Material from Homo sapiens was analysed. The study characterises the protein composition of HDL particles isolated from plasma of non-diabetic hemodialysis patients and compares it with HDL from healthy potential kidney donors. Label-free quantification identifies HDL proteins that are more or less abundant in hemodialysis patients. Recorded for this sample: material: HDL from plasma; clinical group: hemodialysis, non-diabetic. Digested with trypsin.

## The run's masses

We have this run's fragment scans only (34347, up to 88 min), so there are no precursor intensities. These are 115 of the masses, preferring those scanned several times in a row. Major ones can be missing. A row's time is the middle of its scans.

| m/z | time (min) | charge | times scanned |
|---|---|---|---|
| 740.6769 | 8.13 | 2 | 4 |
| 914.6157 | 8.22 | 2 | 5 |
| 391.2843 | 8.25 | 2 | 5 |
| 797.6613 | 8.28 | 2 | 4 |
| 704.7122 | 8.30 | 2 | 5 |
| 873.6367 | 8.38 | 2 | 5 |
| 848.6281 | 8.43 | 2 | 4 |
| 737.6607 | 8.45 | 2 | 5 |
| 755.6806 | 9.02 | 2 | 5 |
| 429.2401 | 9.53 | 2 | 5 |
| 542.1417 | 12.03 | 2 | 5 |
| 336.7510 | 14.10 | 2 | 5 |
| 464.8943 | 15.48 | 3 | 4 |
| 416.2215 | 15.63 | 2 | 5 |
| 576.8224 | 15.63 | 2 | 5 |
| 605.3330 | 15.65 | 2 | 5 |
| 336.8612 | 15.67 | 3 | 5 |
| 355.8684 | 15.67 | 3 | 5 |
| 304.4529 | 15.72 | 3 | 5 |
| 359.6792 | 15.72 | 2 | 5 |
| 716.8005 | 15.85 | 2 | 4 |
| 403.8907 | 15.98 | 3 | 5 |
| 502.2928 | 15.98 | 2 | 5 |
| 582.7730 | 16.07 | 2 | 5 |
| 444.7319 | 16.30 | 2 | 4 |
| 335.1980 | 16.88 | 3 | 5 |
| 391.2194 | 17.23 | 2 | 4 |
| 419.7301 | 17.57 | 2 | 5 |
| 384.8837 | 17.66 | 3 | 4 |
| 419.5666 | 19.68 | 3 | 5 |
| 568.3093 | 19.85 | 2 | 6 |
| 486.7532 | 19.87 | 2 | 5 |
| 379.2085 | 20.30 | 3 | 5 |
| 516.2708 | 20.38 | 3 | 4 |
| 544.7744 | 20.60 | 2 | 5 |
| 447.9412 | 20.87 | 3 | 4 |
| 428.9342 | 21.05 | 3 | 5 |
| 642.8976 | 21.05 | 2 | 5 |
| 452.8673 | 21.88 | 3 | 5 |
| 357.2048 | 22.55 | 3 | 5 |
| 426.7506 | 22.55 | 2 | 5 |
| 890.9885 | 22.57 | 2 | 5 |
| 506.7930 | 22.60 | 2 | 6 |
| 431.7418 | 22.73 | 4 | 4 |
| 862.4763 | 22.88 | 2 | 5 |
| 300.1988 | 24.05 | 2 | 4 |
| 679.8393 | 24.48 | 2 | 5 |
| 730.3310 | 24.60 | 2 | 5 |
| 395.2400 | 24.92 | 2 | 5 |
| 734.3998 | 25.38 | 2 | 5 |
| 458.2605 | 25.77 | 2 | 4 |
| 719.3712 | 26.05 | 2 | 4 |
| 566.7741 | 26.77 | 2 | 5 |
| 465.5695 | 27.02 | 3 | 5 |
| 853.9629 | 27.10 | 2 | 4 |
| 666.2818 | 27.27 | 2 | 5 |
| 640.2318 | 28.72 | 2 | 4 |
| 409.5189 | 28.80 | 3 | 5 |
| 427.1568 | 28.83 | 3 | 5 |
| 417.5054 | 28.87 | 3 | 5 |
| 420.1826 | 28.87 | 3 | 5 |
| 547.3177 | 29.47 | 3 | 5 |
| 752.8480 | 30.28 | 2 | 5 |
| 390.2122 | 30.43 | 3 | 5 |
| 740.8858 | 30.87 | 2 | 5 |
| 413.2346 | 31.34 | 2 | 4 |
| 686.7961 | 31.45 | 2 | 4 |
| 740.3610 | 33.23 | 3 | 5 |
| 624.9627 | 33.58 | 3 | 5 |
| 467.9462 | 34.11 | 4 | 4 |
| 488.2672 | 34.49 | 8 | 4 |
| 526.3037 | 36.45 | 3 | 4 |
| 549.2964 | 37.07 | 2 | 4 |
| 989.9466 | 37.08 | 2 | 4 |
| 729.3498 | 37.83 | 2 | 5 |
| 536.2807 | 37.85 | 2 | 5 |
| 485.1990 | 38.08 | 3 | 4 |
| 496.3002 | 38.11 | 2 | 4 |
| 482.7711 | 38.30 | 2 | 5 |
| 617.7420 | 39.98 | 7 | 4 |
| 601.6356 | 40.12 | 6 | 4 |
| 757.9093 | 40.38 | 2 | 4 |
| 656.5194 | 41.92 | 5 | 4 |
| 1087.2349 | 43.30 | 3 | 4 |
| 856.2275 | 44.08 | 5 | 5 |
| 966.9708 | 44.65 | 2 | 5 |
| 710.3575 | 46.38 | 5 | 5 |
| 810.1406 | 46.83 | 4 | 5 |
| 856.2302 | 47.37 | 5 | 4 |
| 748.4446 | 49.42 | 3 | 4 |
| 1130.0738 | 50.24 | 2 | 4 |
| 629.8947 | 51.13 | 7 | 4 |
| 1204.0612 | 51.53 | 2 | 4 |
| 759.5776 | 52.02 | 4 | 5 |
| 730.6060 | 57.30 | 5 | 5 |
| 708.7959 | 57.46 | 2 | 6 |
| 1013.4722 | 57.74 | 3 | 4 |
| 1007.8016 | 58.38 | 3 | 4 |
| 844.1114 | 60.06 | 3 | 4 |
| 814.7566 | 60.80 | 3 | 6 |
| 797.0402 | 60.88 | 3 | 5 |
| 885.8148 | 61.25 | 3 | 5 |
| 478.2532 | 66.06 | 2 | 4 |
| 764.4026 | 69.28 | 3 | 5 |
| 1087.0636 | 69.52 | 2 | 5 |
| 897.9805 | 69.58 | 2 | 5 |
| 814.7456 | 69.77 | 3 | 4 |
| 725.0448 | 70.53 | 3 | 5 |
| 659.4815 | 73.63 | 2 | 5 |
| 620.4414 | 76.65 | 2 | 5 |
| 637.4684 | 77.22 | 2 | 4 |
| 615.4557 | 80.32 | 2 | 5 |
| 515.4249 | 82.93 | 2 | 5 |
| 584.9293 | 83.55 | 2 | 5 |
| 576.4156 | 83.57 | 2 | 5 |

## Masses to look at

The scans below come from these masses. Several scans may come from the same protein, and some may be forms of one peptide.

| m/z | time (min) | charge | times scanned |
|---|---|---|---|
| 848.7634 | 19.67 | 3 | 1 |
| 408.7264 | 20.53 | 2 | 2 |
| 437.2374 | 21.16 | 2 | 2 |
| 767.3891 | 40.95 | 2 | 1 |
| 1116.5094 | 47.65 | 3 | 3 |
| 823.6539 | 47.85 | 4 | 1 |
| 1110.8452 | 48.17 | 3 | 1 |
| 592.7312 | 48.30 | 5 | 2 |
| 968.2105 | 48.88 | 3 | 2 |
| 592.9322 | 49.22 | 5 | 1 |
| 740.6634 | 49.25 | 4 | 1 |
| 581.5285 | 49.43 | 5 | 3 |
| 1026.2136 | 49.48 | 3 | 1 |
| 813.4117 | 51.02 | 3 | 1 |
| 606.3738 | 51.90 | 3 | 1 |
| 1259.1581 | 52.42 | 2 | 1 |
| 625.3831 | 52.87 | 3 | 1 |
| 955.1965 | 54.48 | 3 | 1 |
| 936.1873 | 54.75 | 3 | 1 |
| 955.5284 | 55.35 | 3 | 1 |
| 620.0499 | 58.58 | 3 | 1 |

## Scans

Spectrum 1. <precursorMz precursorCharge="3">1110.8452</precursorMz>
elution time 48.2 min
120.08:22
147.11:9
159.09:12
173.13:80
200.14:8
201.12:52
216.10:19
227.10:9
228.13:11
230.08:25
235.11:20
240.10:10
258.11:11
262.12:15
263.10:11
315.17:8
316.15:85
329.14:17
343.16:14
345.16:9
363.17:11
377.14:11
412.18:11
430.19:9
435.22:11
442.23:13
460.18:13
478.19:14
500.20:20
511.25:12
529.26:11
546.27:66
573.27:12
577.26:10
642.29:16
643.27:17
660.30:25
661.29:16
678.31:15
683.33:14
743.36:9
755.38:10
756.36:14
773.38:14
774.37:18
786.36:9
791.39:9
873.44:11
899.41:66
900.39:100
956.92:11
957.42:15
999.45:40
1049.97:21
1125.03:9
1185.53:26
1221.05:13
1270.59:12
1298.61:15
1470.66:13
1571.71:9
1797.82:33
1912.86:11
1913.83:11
Rank 1: SLDFNTLVDNISVDPETGDLWVGC[Carbamidomethyl]HPNGMK
How sure: 90%
From: Serum paraoxonase/arylesterase 1 (PON1, P27169)
Marked peaks:
| m/z | ion |
|---|---|
| 120.08 | immonium F |
| 147.11 | y1 |
| 159.09 | immonium W |
| 173.13 | a2 |
| 200.14 | internal NI-CO |
| 201.12 | b2 |
| 216.10 | internal NT |
| 227.10 | internal PE |
| 228.13 | internal NI |
| 230.08 | internal DN |
| 235.11 | internal DF-CO |
| 262.12 | internal FN |
| 263.10 | internal DF |
| 315.17 | internal NIS |
| 316.15 | b3 |
| 329.14 | internal VDN |
| 343.16 | internal DNI |
| 345.16 | internal FNT-H2O |
| 363.17 | internal FNT |
| 377.14 | internal DFN |
| 442.23 | internal LVDN |
| 478.19 | internal DFNT |
| 500.20 | internal PETGD |
| 546.27 | y5 |
| 577.26 | b5 |
| 660.30 | b6-H2O |
| 661.29 | b6-NH3 |
| 678.31 | b6 |
| 683.33 | y6 |
| 773.38 | b7-H2O |
| 774.37 | b7-NH3 |
| 786.36 | y14 2+ |
| 791.39 | b7 |
| 873.44 | b8-NH3 |
| 899.41 | y16 2+ |
| 900.39 | y8 |
| 956.92 | y17 2+ |
| 957.42 | y17 2+ isotope |
| 999.45 | y9 |
| 1049.97 | y19 2+ |
| 1185.53 | y10 |
| 1221.05 | y22 2+ |
| 1270.59 | y23 2+ |
| 1298.61 | y11 |
| 1470.66 | y13 |
| 1571.71 | y14 |
| 1797.82 | y16 |

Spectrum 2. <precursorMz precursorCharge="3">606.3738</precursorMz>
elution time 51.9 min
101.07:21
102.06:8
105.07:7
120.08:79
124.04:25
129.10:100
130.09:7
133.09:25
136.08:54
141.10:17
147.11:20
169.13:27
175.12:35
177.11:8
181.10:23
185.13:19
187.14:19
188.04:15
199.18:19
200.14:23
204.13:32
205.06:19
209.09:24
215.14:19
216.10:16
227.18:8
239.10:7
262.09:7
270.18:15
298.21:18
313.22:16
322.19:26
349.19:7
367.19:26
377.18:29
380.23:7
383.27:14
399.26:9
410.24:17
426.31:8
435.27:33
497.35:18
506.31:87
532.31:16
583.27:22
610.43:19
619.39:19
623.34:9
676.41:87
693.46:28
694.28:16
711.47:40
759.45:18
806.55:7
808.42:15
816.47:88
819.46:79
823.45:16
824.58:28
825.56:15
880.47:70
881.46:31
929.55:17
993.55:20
Rank 1: AKLIALTLLGM[Oxidation]GLALFR
How sure: 99%
From: Serum paraoxonase/arylesterase 1 (PON1, P27169)
Marked peaks:
| m/z | ion |
|---|---|
| 120.08 | immonium F |
| 175.12 | y1 |
| 200.14 | b2 |
| 262.09 | internal GM[Oxidation]G |
| 298.21 | internal LIA |
| 313.22 | b3 |
| 322.19 | y2 |
| 399.26 | internal IALT |
| 426.31 | b4 |
| 435.27 | y3 |
| 497.35 | b5 |
| 506.31 | y4 |
| 610.43 | b6 |
| 619.39 | y5 |
| 676.41 | y6 |
| 693.46 | b7-H2O |
| 711.47 | b7 |
| 759.45 | y7-CH4SO |
| 806.55 | b8-H2O |
| 816.47 | y8-CH4SO |
| 823.45 | y7 |
| 880.47 | y8 |
| 929.55 | y9-CH4SO |
| 993.55 | y9 |

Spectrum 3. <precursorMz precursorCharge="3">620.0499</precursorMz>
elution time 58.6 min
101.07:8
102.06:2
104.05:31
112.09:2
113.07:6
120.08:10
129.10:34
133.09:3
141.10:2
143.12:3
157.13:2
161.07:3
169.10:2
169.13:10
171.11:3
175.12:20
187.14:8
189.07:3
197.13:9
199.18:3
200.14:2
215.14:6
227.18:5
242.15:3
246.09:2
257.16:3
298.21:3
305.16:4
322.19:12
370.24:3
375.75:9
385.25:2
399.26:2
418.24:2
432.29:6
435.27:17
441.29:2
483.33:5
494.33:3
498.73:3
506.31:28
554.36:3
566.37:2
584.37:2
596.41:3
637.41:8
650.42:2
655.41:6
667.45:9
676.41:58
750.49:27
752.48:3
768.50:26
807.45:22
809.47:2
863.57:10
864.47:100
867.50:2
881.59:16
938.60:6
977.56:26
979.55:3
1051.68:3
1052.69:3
Rank 1: [Carbamidomethyl]-AKLIALTLLGMGLALFR
How sure: 45%
Not ruled out: AK[Carbamidomethyl]LIALTLLGMGLALFR 25%
Positional isomers that this scan does not fully resolve.
From: Serum paraoxonase/arylesterase 1 (PON1, P27169), if the peptide is right
Marked peaks for the leading candidate:
| m/z | ion |
|---|---|
| 101.07 | a1 |
| 104.05 | immonium M |
| 112.09 | immonium R-NH3 |
| 120.08 | b2-H2O 2+ |
| 143.12 | internal LG-CO |
| 161.07 | internal GM-CO |
| 171.11 | internal LG |
| 175.12 | y1 |
| 187.14 | internal LT-CO |
| 189.07 | internal GM |
| 197.13 | internal LT-H2O |
| 199.18 | internal LI-CO |
| 215.14 | internal LT |
| 227.18 | internal LI |
| 242.15 | internal GLA |
| 246.09 | internal GMG |
| 257.16 | b2 |
| 298.21 | internal LIA |
| 305.16 | y2-NH3 |
| 322.19 | y2 |
| 370.24 | b3 |
| 375.75 | b7-H2O 2+ |
| 385.25 | internal TLLG |
| 399.26 | internal IALT |
| 418.24 | y3-NH3 |
| 432.29 | b8-H2O 2+ |
| 435.27 | y3 |
| 441.29 | b8 2+ |
| 483.33 | b4 |
| 506.31 | y4 |
| 554.36 | b5 |
| 650.42 | b6-NH3 |
| 667.45 | b6 |
| 676.41 | y6 |
| 750.49 | b7-H2O |
| 768.50 | b7 |
| 807.45 | y7 |
| 863.57 | b8-H2O |
| 864.47 | y8 |
| 881.59 | b8 |
| 977.56 | y9 |
| 1051.68 | b10 |
| 1052.69 | b10 isotope |

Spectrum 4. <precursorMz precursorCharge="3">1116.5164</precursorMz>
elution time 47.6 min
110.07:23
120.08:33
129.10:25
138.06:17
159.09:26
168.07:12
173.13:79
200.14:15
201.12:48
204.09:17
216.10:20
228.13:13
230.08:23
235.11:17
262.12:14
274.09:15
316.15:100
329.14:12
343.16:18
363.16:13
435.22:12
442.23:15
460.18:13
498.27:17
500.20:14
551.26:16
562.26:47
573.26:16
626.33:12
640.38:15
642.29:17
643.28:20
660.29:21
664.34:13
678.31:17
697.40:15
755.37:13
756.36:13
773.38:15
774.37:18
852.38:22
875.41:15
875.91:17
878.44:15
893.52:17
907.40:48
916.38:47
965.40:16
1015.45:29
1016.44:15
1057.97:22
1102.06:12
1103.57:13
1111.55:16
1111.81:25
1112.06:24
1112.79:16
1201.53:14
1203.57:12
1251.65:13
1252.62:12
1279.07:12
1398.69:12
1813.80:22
Compared with scan 1, the neutral mass is about 17.01 Da heavier. Shared peaks include scan 1's b2, b3 and b6.
Rank 1: SLDFNTLVDN[Deamidated]ISVDPETGDLWVGC[Carbamidomethyl]HPNGM[Oxidation]K
How sure: 60%
Not ruled out: SLDFNTLVDNISVDPETGDLWVGC[Carbamidomethyl]HPNGM[Oxidation]K selected as M+1 25%
A deamidated peptide is hard to tell from a heavier isotope of the unmodified one.
From: Serum paraoxonase/arylesterase 1 (PON1, P27169)
Marked peaks for the leading candidate:
| m/z | ion |
|---|---|
| 110.07 | immonium H |
| 120.08 | immonium F |
| 129.10 | y1-H2O |
| 159.09 | immonium W |
| 173.13 | a2 |
| 201.12 | b2 |
| 216.10 | internal NT |
| 262.12 | internal FN |
| 316.15 | b3 |
| 363.16 | internal FNT |
| 498.27 | y5-CH4SO |
| 500.20 | internal PETGD |
| 562.26 | y5 |
| 660.29 | b6-H2O |
| 678.31 | b6 |
| 773.38 | b7-H2O |
| 774.37 | b7-NH3 |
| 852.38 | y8-CH4SO |
| 875.41 | y16-CH4SO 2+ |
| 875.91 | y16-CH4SO 2+ isotope |
| 907.40 | y16 2+ |
| 916.38 | y8 |
| 1015.45 | y9 |
| 1057.97 | y19 2+ |
| 1201.53 | y10 |
| 1279.07 | y23 2+ |
| 1813.80 | y16 |

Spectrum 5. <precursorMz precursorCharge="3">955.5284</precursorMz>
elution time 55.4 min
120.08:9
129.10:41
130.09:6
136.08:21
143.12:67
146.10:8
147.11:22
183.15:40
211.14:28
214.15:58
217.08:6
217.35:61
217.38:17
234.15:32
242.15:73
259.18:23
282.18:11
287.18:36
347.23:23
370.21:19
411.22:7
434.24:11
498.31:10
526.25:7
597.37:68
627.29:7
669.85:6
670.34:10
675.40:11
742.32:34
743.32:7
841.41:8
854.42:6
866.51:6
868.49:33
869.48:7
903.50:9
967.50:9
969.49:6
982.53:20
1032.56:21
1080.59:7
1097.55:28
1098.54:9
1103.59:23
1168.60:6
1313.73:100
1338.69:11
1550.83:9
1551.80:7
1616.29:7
Rank 1: LAQK[Carboxymethyl]VPTADLEDVLPLAEDITNILSK
How sure: 35%
From: Vitamin D-binding protein (GC, P02774), if the peptide is right
Marked peaks:
| m/z | ion |
|---|---|
| 129.10 | y1-H2O |
| 130.09 | y1-NH3 |
| 147.11 | y1 |
| 234.15 | y2 |
| 282.18 | internal PLA |
| 347.23 | y3 |
| 411.22 | internal PLAE |
| 434.24 | b8 2+ |
| 526.25 | internal PLAED |
| 670.34 | b12 2+ |
| 675.40 | y6 |
| 903.50 | y8 |
| 982.53 | b9 |
| 1032.56 | y9 |
| 1103.59 | y10 |
| 1313.73 | y12 |
| 1551.80 | b14 |

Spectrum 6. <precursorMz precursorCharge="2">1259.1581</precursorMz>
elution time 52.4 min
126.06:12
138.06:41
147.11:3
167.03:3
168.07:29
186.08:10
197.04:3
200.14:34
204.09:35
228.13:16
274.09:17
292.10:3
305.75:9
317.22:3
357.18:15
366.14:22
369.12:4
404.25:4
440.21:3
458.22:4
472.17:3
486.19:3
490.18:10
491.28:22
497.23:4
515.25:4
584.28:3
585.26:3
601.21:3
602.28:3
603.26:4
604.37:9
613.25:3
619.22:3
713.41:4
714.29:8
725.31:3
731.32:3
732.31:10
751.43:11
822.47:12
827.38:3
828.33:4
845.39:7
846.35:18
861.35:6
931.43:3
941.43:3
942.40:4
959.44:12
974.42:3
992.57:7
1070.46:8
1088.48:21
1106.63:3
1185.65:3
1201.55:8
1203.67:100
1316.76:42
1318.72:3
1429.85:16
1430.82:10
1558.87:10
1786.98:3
Rank 1: [Carbamidomethyl]-GIETGSEDLEILPNGLAFISSGLK
How sure: 70%
From: Serum paraoxonase/arylesterase 1 (PON1, P27169), if the peptide is right
Marked peaks:
| m/z | ion |
|---|---|
| 147.11 | y1 |
| 200.14 | a2 |
| 228.13 | b2 |
| 317.22 | y3 |
| 357.18 | b3 |
| 404.25 | y4 |
| 440.21 | b4-H2O |
| 458.22 | b4 |
| 491.28 | y5 |
| 497.23 | b5-H2O |
| 515.25 | b5 |
| 584.28 | b6-H2O |
| 602.28 | b6 |
| 604.37 | y6 |
| 731.32 | b7 |
| 751.43 | y7 |
| 822.47 | y8 |
| 828.33 | b8-H2O |
| 846.35 | b8 |
| 931.43 | a9 |
| 941.43 | b9-H2O |
| 959.44 | b9 |
| 992.57 | y10 |
| 1070.46 | b10-H2O |
| 1088.48 | b10 |
| 1106.63 | y11 |
| 1185.65 | y12-H2O |
| 1201.55 | b11 |
| 1203.67 | y12 |
| 1316.76 | y13 |
| 1429.85 | y14 |
| 1558.87 | y15 |
| 1786.98 | y17 |

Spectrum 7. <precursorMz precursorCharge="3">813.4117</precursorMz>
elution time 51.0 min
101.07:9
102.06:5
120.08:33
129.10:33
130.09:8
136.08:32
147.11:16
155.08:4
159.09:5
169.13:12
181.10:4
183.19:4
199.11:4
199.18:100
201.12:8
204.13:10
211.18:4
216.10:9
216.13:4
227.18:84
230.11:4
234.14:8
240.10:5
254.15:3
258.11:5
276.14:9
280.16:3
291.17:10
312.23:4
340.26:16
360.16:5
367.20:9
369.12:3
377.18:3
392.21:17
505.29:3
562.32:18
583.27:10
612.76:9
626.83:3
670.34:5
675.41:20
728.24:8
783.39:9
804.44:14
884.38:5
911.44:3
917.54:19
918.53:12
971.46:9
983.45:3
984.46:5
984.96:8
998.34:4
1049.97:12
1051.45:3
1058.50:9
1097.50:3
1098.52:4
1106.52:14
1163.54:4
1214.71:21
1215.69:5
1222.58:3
Rank 1: ILLMDLNEEDPTVLELGITGSK and a potassium ion in place of a proton (+37.956 Da), position not fixed by the fragments
How sure: 90%
From: Serum paraoxonase/arylesterase 1 (PON1, P27169)
Marked peaks:
| m/z | ion |
|---|---|
| 102.06 | immonium E |
| 129.10 | y1-H2O |
| 130.09 | y1-NH3 |
| 147.11 | y1 |
| 181.10 | internal PT-H2O |
| 199.11 | internal PT |
| 199.18 | a2 |
| 201.12 | internal TV |
| 216.13 | y2-H2O |
| 227.18 | b2 |
| 234.14 | y2 |
| 291.17 | y3 |
| 340.26 | b3 |
| 392.21 | y4 |
| 505.29 | y5 |
| 562.32 | y6 |
| 675.41 | y7 |
| 804.44 | y8 |
| 917.54 | y9 |
| 984.46 | y18 2+ |
| 984.96 | y18 2+ isotope |
| 1049.97 | y19 2+ |
| 1106.52 | y20 2+ |
| 1214.71 | y12 |

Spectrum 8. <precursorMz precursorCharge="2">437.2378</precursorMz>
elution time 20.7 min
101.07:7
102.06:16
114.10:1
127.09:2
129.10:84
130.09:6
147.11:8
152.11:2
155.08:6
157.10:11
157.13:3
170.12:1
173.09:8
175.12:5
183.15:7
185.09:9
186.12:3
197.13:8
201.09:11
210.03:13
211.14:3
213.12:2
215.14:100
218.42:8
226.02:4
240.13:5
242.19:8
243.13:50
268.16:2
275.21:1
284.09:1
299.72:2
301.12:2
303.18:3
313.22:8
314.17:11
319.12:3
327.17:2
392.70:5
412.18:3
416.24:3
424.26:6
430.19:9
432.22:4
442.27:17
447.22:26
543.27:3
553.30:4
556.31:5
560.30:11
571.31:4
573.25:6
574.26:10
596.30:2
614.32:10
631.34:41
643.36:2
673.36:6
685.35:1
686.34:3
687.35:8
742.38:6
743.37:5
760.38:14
Rank 1: IEALNE[Carbamidomethyl]K
How sure: 75%
From: Spectrin alpha chain, erythrocytic 1 (SPTA1, P02549), if the peptide is right
Marked peaks:
| m/z | ion |
|---|---|
| 102.06 | immonium E |
| 129.10 | y1-H2O |
| 130.09 | y1-NH3 |
| 147.11 | y1 |
| 173.09 | internal EA-CO |
| 201.09 | internal EA |
| 215.14 | a2 |
| 243.13 | b2 |
| 301.12 | internal NE[Carbamidomethyl] |
| 314.17 | b3 |
| 430.19 | y3-NH3 |
| 447.22 | y3 |
| 543.27 | y4-NH3 |
| 560.30 | y4 |
| 614.32 | y5-NH3 |
| 631.34 | y5 |
| 742.38 | y6-H2O |
| 760.38 | y6 |

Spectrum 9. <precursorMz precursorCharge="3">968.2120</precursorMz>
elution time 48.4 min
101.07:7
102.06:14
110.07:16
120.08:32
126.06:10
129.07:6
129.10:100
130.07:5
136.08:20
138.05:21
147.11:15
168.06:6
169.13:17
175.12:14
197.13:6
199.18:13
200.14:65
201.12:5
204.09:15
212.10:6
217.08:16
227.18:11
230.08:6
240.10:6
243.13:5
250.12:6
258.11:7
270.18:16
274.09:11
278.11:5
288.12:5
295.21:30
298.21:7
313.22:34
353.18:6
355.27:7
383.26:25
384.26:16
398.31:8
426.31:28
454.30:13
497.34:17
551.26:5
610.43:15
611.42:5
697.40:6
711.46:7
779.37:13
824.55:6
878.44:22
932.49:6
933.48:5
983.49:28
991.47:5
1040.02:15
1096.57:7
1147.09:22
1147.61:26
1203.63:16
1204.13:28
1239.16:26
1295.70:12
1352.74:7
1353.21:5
Compared with scan 2, this peptide measures about 1085.51 Da heavier. Shared peaks include scan 2's b2, b3, b4, b5, b6, b7 and y1.
Rank 1: AKLIALTLLGMGLALFRNHQSSYQTR
How sure: 90%
From: Serum paraoxonase/arylesterase 1 (PON1, P27169)
Marked peaks:
| m/z | ion |
|---|---|
| 101.07 | immonium Q |
| 110.07 | immonium H |
| 120.08 | immonium F |
| 136.08 | immonium Y |
| 175.12 | y1 |
| 199.18 | internal LI-CO |
| 200.14 | b2 |
| 227.18 | internal LI |
| 295.21 | b3-H2O |
| 298.21 | internal LIA |
| 313.22 | b3 |
| 355.27 | internal KLI |
| 398.31 | a4 |
| 426.31 | b4 |
| 497.34 | b5 |
| 610.43 | b6 |
| 711.46 | b7 |
| 824.55 | b8 |
| 983.49 | y17 2+ |
| 1040.02 | y18 2+ |
| 1096.57 | y19 2+ |
| 1147.09 | y20 2+ |
| 1203.63 | y21 2+ |
| 1204.13 | y21 2+ isotope |
| 1239.16 | y22 2+ |
| 1295.70 | y23 2+ |

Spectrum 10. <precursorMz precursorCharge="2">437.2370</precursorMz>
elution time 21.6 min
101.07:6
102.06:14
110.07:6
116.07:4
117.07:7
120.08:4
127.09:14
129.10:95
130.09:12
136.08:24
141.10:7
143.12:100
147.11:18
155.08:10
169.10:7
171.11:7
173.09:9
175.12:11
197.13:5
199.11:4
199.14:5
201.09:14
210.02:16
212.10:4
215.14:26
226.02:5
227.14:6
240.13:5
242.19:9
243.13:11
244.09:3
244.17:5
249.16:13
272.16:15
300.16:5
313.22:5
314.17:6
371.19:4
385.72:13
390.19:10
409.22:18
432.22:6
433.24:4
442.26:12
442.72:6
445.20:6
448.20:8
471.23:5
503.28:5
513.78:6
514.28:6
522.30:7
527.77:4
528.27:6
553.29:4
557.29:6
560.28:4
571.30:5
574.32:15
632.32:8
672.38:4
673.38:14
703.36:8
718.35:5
Rank 1: [Carbamidomethyl]-IEALNEK
How sure: 85%
From: Spectrin alpha chain, erythrocytic 1 (SPTA1, P02549)
Marked peaks:
| m/z | ion |
|---|---|
| 102.06 | immonium E |
| 129.10 | y1-H2O |
| 130.09 | y1-NH3 |
| 143.12 | a1 |
| 147.11 | y1 |
| 171.11 | b1 |
| 272.16 | a2 |
| 300.16 | b2 |
| 314.17 | internal EAL |
| 371.19 | b3 |
| 390.19 | y3 |
| 503.28 | y4 |
| 557.29 | y5-NH3 |
| 574.32 | y5 |
| 703.36 | y6 |

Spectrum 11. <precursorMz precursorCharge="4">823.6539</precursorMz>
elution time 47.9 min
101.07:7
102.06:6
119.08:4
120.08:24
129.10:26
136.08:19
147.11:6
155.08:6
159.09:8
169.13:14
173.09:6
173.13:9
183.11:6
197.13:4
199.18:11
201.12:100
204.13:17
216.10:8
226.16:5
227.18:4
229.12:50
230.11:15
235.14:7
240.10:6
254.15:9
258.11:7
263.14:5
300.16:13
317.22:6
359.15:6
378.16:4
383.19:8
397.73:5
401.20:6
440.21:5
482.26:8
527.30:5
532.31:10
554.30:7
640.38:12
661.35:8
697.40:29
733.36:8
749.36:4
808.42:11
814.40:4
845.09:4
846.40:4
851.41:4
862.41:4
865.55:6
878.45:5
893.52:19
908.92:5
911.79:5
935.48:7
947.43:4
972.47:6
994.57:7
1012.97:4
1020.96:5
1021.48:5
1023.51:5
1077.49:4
Rank 1: no confident match

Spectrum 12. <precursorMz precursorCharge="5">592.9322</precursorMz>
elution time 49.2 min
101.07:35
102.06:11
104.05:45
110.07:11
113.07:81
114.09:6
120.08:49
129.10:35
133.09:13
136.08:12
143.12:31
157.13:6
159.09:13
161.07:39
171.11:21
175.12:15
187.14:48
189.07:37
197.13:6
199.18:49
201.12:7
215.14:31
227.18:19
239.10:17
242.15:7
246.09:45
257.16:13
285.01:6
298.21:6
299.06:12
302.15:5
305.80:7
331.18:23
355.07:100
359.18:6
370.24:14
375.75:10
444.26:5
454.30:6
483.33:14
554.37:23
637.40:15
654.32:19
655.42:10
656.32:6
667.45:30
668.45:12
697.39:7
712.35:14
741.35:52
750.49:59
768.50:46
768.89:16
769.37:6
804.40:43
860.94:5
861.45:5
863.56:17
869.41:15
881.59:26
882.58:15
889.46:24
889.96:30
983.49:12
Rank 1: [Acetyl]-AKLIALTLLGM[Oxidation]GLALFRNHQSSYQTR
How sure: 65%
Not ruled out: AK[Acetyl]LIALTLLGM[Oxidation]GLALFRNHQSSYQTR 25%
Positional isomers that this scan does not fully resolve.
From: Serum paraoxonase/arylesterase 1 (PON1, P27169)
Marked peaks for the leading candidate:
| m/z | ion |
|---|---|
| 101.07 | immonium Q |
| 104.05 | immonium M |
| 110.07 | immonium H |
| 120.08 | immonium F |
| 136.08 | immonium Y |
| 175.12 | y1 |
| 242.15 | b2 |
| 298.21 | internal LIA |
| 654.32 | y5 |
| 712.35 | y11 2+ |
| 741.35 | y6 |
| 768.89 | y12 2+ |
| 804.40 | y13 2+ |
| 860.94 | y14 2+ |
| 869.41 | y7 |
| 889.46 | y15 2+ |
| 889.96 | y15 2+ isotope |

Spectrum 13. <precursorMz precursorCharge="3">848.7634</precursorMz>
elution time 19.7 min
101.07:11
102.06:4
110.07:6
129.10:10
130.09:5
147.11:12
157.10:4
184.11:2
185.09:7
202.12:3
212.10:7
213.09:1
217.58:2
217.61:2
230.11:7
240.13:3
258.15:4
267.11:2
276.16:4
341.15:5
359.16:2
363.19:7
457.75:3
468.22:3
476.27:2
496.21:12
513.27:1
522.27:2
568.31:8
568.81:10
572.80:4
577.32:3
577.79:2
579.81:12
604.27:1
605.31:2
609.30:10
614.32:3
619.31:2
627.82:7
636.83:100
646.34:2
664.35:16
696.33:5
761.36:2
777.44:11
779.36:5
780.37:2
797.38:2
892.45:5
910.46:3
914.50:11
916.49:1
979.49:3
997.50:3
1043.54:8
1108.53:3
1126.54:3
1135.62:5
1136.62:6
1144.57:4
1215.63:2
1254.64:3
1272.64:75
Rank 1: no peptide assigned

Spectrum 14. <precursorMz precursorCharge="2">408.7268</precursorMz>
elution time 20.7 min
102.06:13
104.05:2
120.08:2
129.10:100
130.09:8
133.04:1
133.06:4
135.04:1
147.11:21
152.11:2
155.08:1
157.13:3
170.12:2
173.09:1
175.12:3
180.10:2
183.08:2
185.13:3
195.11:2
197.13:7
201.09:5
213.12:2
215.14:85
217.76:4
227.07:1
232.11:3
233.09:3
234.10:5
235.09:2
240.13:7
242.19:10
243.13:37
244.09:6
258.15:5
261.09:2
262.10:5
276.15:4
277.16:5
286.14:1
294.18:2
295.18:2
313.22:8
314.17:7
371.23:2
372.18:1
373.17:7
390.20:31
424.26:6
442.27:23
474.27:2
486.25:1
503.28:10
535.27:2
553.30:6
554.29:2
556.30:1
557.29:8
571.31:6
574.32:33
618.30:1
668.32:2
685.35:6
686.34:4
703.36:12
Against scan 10, this peptide measures about 57.02 Da lighter. Shared peaks include scan 10's y1, y3, y4, y5 and y6. Moved by the same mass: that scan's b2 to 243.13, b3 to 314.17.
Rank 1: IEALNEK
How sure: 99%
From: Spectrin alpha chain, erythrocytic 1 (SPTA1, P02549)
Marked peaks:
| m/z | ion |
|---|---|
| 102.06 | immonium E |
| 129.10 | y1-H2O |
| 130.09 | y1-NH3 |
| 147.11 | y1 |
| 157.13 | internal AL-CO |
| 173.09 | internal EA-CO |
| 183.08 | internal EA-H2O |
| 185.13 | internal AL |
| 201.09 | internal EA |
| 215.14 | a2 |
| 243.13 | b2 |
| 244.09 | internal NE |
| 258.15 | y2-H2O |
| 276.15 | y2 |
| 314.17 | b3 |
| 372.18 | y3-H2O |
| 373.17 | y3-NH3 |
| 390.20 | y3 |
| 486.25 | y4-NH3 |
| 503.28 | y4 |
| 556.30 | y5-H2O |
| 557.29 | y5-NH3 |
| 574.32 | y5 |
| 685.35 | y6-H2O |
| 686.34 | y6-NH3 |
| 703.36 | y6 |

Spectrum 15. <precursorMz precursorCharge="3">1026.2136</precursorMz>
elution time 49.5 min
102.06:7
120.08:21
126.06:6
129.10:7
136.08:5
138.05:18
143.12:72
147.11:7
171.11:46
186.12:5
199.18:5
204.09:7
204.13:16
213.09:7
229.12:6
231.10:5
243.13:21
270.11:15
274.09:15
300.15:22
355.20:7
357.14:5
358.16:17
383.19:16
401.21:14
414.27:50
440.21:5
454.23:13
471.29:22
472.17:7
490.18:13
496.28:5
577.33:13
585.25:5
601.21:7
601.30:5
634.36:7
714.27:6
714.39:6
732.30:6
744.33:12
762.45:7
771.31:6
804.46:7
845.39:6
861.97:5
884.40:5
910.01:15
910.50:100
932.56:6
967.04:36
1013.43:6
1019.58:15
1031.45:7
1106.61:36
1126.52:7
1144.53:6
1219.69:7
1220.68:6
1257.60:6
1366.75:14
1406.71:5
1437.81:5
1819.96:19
Rank 1: GIETGSEDLEILPNGLAFISSGLK[Carboxymethyl]YPGIK
How sure: 35%
From: Serum paraoxonase/arylesterase 1 (PON1, P27169), if the peptide is right
Marked peaks:
| m/z | ion |
|---|---|
| 102.06 | immonium E |
| 120.08 | immonium F |
| 129.10 | y1-H2O |
| 136.08 | immonium Y |
| 143.12 | a2 |
| 147.11 | y1 |
| 171.11 | b2 |
| 213.09 | internal ET-H2O |
| 229.12 | internal DL |
| 231.10 | internal ET |
| 243.13 | internal IE |
| 300.15 | b3 |
| 358.16 | internal EDL |
| 383.19 | b4-H2O |
| 401.21 | b4 |
| 414.27 | y4 |
| 440.21 | b5-H2O |
| 577.33 | y5 |
| 771.31 | b8-H2O |
| 861.97 | y16 2+ |
| 884.40 | b9-H2O |
| 910.50 | y17 2+ |
| 967.04 | y18 2+ |
| 1013.43 | b10-H2O |
| 1031.45 | b10 |
| 1126.52 | b11-H2O |
| 1144.53 | b11 |
| 1220.68 | y11 |
| 1257.60 | b12 |
| 1819.96 | y17 |

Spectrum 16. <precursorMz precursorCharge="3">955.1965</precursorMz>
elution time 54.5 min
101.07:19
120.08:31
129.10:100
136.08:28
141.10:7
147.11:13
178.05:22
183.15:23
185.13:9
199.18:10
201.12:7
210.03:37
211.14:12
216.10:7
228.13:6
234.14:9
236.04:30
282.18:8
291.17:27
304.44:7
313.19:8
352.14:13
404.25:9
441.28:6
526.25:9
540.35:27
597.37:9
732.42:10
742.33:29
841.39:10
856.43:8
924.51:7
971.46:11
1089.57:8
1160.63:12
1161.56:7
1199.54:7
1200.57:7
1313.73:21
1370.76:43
Rank 1: none found

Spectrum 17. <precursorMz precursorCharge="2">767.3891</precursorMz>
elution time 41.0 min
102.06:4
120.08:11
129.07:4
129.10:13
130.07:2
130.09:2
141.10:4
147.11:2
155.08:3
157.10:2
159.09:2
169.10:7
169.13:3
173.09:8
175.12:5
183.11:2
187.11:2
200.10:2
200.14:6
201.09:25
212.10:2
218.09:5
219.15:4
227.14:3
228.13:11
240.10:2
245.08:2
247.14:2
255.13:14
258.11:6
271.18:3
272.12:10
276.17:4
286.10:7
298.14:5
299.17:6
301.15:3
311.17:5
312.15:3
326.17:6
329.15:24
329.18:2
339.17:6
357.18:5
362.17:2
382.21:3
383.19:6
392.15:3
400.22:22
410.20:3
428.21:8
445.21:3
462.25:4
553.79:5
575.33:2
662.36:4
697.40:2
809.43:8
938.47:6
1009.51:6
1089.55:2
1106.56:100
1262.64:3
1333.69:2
Rank 1: AEAGVPAEFSIWTR
How sure: 99%
From: Filamin-A (FLNA, P21333)
Marked peaks:
| m/z | ion |
|---|---|
| 102.06 | immonium E |
| 120.08 | immonium F |
| 129.07 | internal AG |
| 129.10 | internal GV-CO |
| 141.10 | internal PA-CO |
| 157.10 | internal GV |
| 159.09 | immonium W |
| 169.10 | internal PA |
| 173.09 | a2 |
| 175.12 | y1 |
| 201.09 | b2 |
| 228.13 | internal AGV |
| 240.10 | internal EAG-H2O |
| 258.11 | internal EAG |
| 272.12 | b3 |
| 276.17 | y2 |
| 298.14 | internal PAE |
| 301.15 | a4 |
| 329.15 | b4 |
| 357.18 | internal EAGV |
| 400.22 | a5 |
| 410.20 | b5-H2O |
| 428.21 | b5 |
| 445.21 | internal PAEF |
| 462.25 | y3 |
| 553.79 | y9 2+ |
| 575.33 | y4 |
| 662.36 | y5 |
| 809.43 | y6 |
| 938.47 | y7 |
| 1009.51 | y8 |
| 1106.56 | y9 |
| 1333.69 | y12 |

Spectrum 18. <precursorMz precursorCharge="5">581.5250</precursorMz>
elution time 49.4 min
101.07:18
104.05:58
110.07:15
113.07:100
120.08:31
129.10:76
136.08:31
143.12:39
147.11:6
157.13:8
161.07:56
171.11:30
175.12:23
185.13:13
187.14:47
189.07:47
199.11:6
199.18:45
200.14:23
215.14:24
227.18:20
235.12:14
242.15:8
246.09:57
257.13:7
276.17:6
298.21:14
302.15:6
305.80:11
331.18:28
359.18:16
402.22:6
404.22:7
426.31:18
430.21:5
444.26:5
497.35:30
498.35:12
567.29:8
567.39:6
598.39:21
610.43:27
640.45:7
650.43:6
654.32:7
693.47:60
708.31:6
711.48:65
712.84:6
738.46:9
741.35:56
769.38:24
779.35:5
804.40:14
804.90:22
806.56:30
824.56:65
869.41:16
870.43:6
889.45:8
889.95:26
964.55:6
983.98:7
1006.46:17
Against scan 9, this peptide measures about 0.97 Da heavier. Recurring here: that scan's b2, b4, b5, b6, b7, b8 and y1. Shifted by that mass, divided by the ion's charge: scan 9's y17 2+ to 983.98.
Rank 1: AKLIALTLLGMGLALFRN[Deamidated]HQSSYQTR
How sure: 90%
Not ruled out: AKLIALTLLGMGLALFR[Deamidated]NHQSSYQTR 5%
Positional isomers that this scan does not fully resolve.
From: Serum paraoxonase/arylesterase 1 (PON1, P27169)
Marked peaks for the leading candidate:
| m/z | ion |
|---|---|
| 101.07 | immonium Q |
| 104.05 | immonium M |
| 110.07 | immonium H |
| 120.08 | immonium F |
| 136.08 | immonium Y |
| 143.12 | internal LG-CO |
| 157.13 | internal IA-CO |
| 161.07 | internal GM-CO |
| 171.11 | internal LG |
| 175.12 | y1 |
| 185.13 | internal IA |
| 187.14 | internal LT-CO |
| 189.07 | internal GM |
| 199.18 | internal LI-CO |
| 200.14 | b2 |
| 215.14 | internal LT |
| 227.18 | internal LI |
| 242.15 | internal GLA |
| 246.09 | internal GMG |
| 276.17 | y2 |
| 298.21 | internal LIA |
| 302.15 | internal LGM |
| 359.18 | internal LGMG |
| 404.22 | y3 |
| 426.31 | b4 |
| 497.35 | b5 |
| 567.29 | y4 |
| 610.43 | b6 |
| 654.32 | y5 |
| 693.47 | b7-H2O |
| 711.48 | b7 |
| 712.84 | y11 2+ |
| 741.35 | y6 |
| 769.38 | y12 2+ |
| 804.90 | y13 2+ |
| 806.56 | b8-H2O |
| 824.56 | b8 |
| 869.41 | y7 |
| 889.95 | y15 2+ |
| 983.98 | y17 2+ |
| 1006.46 | y8 |

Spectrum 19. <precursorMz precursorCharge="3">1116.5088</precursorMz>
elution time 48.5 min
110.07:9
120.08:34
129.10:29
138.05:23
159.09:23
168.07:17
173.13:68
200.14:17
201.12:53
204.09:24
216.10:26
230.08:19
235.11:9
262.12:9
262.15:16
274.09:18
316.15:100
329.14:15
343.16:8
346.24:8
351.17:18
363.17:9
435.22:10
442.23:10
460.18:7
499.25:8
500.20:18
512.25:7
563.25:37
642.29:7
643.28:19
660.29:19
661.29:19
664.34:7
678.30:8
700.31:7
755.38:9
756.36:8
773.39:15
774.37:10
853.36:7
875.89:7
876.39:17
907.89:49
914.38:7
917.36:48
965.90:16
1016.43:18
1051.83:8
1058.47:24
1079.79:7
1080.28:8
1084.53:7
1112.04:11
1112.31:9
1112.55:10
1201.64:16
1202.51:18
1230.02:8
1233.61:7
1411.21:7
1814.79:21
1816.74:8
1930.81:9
Against scan 1, the neutral mass is about 16.99 Da heavier. The peaks in common include scan 1's b2, b3 and b6. Shifted by that mass: scan 1's y5 to 563.25, y6 to 700.31, y9 to 1016.43, y10 to 1202.51, y16 to 1814.79.
Rank 1: SLDFNTLVDNISVDPETGDLWVGC[Carbamidomethyl]HPN[Deamidated]GM[Oxidation]K
How sure: 90%
From: Serum paraoxonase/arylesterase 1 (PON1, P27169)
Marked peaks:
| m/z | ion |
|---|---|
| 110.07 | immonium H |
| 120.08 | immonium F |
| 129.10 | y1-H2O |
| 159.09 | immonium W |
| 173.13 | a2 |
| 201.12 | b2 |
| 216.10 | internal NT |
| 230.08 | internal DN |
| 262.12 | internal FN |
| 316.15 | b3 |
| 329.14 | internal VDN |
| 343.16 | internal DNI |
| 351.17 | y3 |
| 363.17 | internal FNT |
| 442.23 | internal LVDN |
| 499.25 | y5-CH4SO |
| 500.20 | internal PETGD |
| 563.25 | y5 |
| 660.29 | b6-H2O |
| 661.29 | b6-NH3 |
| 678.30 | b6 |
| 700.31 | y6 |
| 774.37 | b7-NH3 |
| 853.36 | y8-CH4SO |
| 875.89 | y16-CH4SO 2+ |
| 907.89 | y16 2+ |
| 917.36 | y8 |
| 1016.43 | y9 |
| 1202.51 | y10 |
| 1814.79 | y16 |

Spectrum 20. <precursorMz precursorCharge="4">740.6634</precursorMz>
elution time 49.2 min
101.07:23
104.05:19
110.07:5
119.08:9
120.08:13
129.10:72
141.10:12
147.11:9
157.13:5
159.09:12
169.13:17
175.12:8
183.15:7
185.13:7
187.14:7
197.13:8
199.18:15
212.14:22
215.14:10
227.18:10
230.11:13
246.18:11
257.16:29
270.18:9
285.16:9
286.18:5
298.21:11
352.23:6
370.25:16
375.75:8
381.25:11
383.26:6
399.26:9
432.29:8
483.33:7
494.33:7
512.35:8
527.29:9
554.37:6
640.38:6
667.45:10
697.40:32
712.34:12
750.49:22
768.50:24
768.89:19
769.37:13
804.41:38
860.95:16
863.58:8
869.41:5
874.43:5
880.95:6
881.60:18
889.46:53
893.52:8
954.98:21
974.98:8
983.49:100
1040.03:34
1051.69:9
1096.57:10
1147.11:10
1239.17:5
Rank 1: [Carbamidomethyl]-AKLIALTLLGMGLALFRNHQSSYQTR
How sure: 45%
Not ruled out: AK[Carbamidomethyl]LIALTLLGMGLALFRNHQSSYQTR 30%
Positional isomers that this scan does not fully resolve.
From: Serum paraoxonase/arylesterase 1 (PON1, P27169), if the peptide is right
Marked peaks for the leading candidate:
| m/z | ion |
|---|---|
| 101.07 | a1 |
| 104.05 | immonium M |
| 110.07 | immonium H |
| 120.08 | b2-H2O 2+ |
| 157.13 | internal IA-CO |
| 175.12 | y1 |
| 185.13 | internal IA |
| 187.14 | internal LT-CO |
| 197.13 | internal LT-H2O |
| 199.18 | internal LI-CO |
| 215.14 | internal LT |
| 227.18 | internal LI |
| 230.11 | internal QT |
| 257.16 | b2 |
| 286.18 | internal ALT |
| 298.21 | internal LIA |
| 352.23 | b3-H2O |
| 370.25 | b3 |
| 375.75 | b7-H2O 2+ |
| 399.26 | internal IALT |
| 432.29 | b8-H2O 2+ |
| 483.33 | b4 |
| 554.37 | b5 |
| 667.45 | b6 |
| 712.34 | y11 2+ |
| 750.49 | b7-H2O |
| 768.50 | b7 |
| 768.89 | y12 2+ |
| 804.41 | y13 2+ |
| 860.95 | y14 2+ |
| 863.58 | b8-H2O |
| 869.41 | y7 |
| 880.95 | y15-NH3 2+ |
| 889.46 | y15 2+ |
| 954.98 | y16 2+ |
| 974.98 | y17-NH3 2+ |
| 983.49 | y17 2+ |
| 1040.03 | y18 2+ |
| 1051.69 | b10 |
| 1096.57 | y19 2+ |
| 1147.11 | y20 2+ |
| 1239.17 | y22 2+ |

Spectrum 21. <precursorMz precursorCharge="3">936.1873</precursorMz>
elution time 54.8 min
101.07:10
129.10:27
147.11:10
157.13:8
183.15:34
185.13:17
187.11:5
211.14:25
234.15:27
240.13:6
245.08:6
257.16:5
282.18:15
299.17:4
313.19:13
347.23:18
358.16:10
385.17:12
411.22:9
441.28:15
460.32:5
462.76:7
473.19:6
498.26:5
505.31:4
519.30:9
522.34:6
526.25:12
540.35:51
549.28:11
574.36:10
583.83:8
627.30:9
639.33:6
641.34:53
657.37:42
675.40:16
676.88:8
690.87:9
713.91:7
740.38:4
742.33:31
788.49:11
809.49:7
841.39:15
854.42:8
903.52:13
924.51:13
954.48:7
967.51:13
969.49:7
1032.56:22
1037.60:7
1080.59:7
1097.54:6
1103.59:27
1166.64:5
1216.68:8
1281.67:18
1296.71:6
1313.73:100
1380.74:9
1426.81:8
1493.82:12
Rank 1: LAQKVPTADLEDVLPLAEDITNILSK
How sure: 99%
From: Vitamin D-binding protein (GC, P02774)
Marked peaks:
| m/z | ion |
|---|---|
| 101.07 | immonium Q |
| 129.10 | y1-H2O |
| 147.11 | y1 |
| 157.13 | a2 |
| 183.15 | internal LP-CO |
| 185.13 | b2 |
| 211.14 | internal LP |
| 234.15 | y2 |
| 245.08 | internal ED |
| 257.16 | internal QK |
| 282.18 | internal PLA |
| 313.19 | b3 |
| 347.23 | y3 |
| 358.16 | internal DLE |
| 385.17 | internal PTAD |
| 411.22 | internal PLAE |
| 441.28 | b4 |
| 460.32 | y4 |
| 462.76 | b9 2+ |
| 473.19 | internal DLED |
| 498.26 | internal PTADL |
| 519.30 | b10 2+ |
| 522.34 | b5-H2O |
| 526.25 | internal PLAED |
| 540.35 | b5 |
| 574.36 | y5 |
| 583.83 | b11 2+ |
| 627.30 | internal PTADLE |
| 639.33 | internal PLAEDI |
| 641.34 | b12 2+ |
| 657.37 | y12 2+ |
| 675.40 | y6 |
| 690.87 | b13 2+ |
| 713.91 | y13 2+ |
| 788.49 | y7 |
| 809.49 | b8 |
| 903.52 | y8 |
| 924.51 | b9 |
| 1032.56 | y9 |
| 1037.60 | b10 |
| 1103.59 | y10 |
| 1166.64 | b11 |
| 1216.68 | y11 |
| 1281.67 | b12 |
| 1296.71 | y12-NH3 |
| 1313.73 | y12 |
| 1380.74 | b13 |
| 1426.81 | y13 |
| 1493.82 | b14 |

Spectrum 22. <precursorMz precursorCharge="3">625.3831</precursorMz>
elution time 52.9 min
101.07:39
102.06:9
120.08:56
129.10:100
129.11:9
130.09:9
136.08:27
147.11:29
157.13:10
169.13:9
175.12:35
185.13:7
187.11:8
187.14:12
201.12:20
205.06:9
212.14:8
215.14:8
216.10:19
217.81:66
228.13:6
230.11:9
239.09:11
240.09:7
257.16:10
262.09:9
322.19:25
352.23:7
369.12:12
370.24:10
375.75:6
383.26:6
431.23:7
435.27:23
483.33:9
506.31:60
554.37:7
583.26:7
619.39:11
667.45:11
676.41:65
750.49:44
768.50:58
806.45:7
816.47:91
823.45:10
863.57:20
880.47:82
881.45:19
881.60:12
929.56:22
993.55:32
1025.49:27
Against scan 2, this peptide measures about 57.03 Da heavier. Recurring here: scan 2's y2, y3, y4, y5, y6, y7, y8 and y9. Moved by the same mass: scan 2's b2 to 257.16, b3 to 370.24, b4 to 483.33, b5 to 554.37, b6 to 667.45.
Rank 1: [Carbamidomethyl]-AKLIALTLLGM[Oxidation]GLALFR
How sure: 50%
Not ruled out: AK[Carbamidomethyl]LIALTLLGM[Oxidation]GLALFR 20%
Positional isomers that this scan does not fully resolve.
From: Serum paraoxonase/arylesterase 1 (PON1, P27169), if the peptide is right
Marked peaks for the leading candidate:
| m/z | ion |
|---|---|
| 101.07 | a1 |
| 120.08 | b2-H2O 2+ |
| 129.11 | immonium R |
| 157.13 | internal IA-CO |
| 175.12 | y1 |
| 185.13 | internal IA |
| 187.14 | internal LT-CO |
| 205.06 | internal GM[Oxidation] |
| 215.14 | internal LT |
| 257.16 | b2 |
| 262.09 | internal GM[Oxidation]G |
| 322.19 | y2 |
| 352.23 | b3-H2O |
| 370.24 | b3 |
| 375.75 | b7-H2O 2+ |
| 431.23 | internal LLGM[Oxidation] |
| 435.27 | y3 |
| 483.33 | b4 |
| 506.31 | y4 |
| 554.37 | b5 |
| 619.39 | y5 |
| 667.45 | b6 |
| 676.41 | y6 |
| 750.49 | b7-H2O |
| 768.50 | b7 |
| 816.47 | y8-CH4SO |
| 823.45 | y7 |
| 863.57 | b8-H2O |
| 880.47 | y8 |
| 929.56 | y9-CH4SO |
| 993.55 | y9 |

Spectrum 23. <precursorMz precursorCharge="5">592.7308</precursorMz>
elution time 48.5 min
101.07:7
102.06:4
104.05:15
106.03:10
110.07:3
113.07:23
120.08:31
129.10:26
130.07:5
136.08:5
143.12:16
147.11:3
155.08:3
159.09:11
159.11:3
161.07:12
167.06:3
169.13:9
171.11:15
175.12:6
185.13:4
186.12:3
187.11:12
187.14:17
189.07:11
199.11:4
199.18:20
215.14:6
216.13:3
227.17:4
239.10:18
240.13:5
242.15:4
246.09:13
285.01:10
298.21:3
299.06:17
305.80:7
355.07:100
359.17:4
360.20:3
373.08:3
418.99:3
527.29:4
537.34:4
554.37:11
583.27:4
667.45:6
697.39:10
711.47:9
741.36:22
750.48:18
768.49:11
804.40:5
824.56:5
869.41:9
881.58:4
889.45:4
Rank 1: [Carbamidomethyl]-AKLIALTLLGMGLALFRNHQSSYQTR
How sure: 25%
Not ruled out: AK[Carbamidomethyl]LIALTLLGMGLALFRNHQSSYQTR 10%
Positional isomers that this scan does not fully resolve.
From: Serum paraoxonase/arylesterase 1 (PON1, P27169), if the peptide is right
Marked peaks for the leading candidate:
| m/z | ion |
|---|---|
| 101.07 | a1 |
| 104.05 | immonium M |
| 110.07 | immonium H |
| 120.08 | b2-H2O 2+ |
| 136.08 | immonium Y |
| 175.12 | y1 |
| 240.13 | b2-NH3 |
| 242.15 | internal GLA |
| 246.09 | internal GMG |
| 298.21 | internal LIA |
| 537.34 | b5-NH3 |
| 554.37 | b5 |
| 667.45 | b6 |
| 741.36 | y6 |
| 750.48 | b7-H2O |
| 768.49 | b7 |
| 804.40 | y13 2+ |
| 869.41 | y7 |
| 881.58 | b8 |
| 889.45 | y15 2+ |

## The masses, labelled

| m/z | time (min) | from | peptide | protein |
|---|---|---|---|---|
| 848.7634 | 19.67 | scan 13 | unassigned | - |
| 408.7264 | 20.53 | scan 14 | IEALNEK | SPTA1 |
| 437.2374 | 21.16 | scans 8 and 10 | [Carbamidomethyl]-IEALNEK | SPTA1 |
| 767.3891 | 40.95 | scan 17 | AEAGVPAEFSIWTR | FLNA |
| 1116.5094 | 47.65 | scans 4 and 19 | SLDFNTLVDNISVDPETGDLWVGC[Carbamidomethyl]HPN[Deamidated]GM[Oxidation]K | PON1 |
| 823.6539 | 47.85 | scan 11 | unassigned | - |
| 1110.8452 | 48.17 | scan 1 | SLDFNTLVDNISVDPETGDLWVGC[Carbamidomethyl]HPNGMK | PON1 |
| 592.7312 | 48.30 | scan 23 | [Carbamidomethyl]-AKLIALTLLGMGLALFRNHQSSYQTR (only a guess) | PON1, if the peptide is right |
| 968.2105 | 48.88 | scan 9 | AKLIALTLLGMGLALFRNHQSSYQTR | PON1 |
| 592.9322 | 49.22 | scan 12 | [Acetyl]-AKLIALTLLGM[Oxidation]GLALFRNHQSSYQTR (site uncertain) | PON1 |
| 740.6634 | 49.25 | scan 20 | [Carbamidomethyl]-AKLIALTLLGMGLALFRNHQSSYQTR (only a guess) | PON1, if the peptide is right |
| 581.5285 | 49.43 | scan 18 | AKLIALTLLGMGLALFRN[Deamidated]HQSSYQTR (site uncertain) | PON1 |
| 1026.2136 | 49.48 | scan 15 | GIETGSEDLEILPNGLAFISSGLK[Carboxymethyl]YPGIK (only a guess) | PON1, if the peptide is right |
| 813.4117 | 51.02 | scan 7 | ILLMDLNEEDPTVLELGITGSK with a potassium ion in place of a proton (+37.956 Da); the site is not settled | PON1 |
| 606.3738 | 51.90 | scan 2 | AKLIALTLLGM[Oxidation]GLALFR | PON1 |
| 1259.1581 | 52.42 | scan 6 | [Carbamidomethyl]-GIETGSEDLEILPNGLAFISSGLK (uncertain) | PON1, if the peptide is right |
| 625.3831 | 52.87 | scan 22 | [Carbamidomethyl]-AKLIALTLLGM[Oxidation]GLALFR (uncertain) | PON1, if the peptide is right |
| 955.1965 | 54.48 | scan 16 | unassigned | - |
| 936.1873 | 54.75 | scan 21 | LAQKVPTADLEDVLPLAEDITNILSK | GC |
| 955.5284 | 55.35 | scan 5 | LAQK[Carboxymethyl]VPTADLEDVLPLAEDITNILSK (only a guess) | GC, if the peptide is right |
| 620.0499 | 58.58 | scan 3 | [Carbamidomethyl]-AKLIALTLLGMGLALFR (only a guess) | PON1, if the peptide is right |

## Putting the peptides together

- Scans 1, 2, 4, 7, 9, 12, 18 and 19: 4 peptides of Serum paraoxonase/arylesterase 1 (PON1, P27169). These scans cover residues 2-27, 85-106 and 261-290 of its 355 residues. Scans 3, 6, 15, 20, 22 and 23 may belong here too.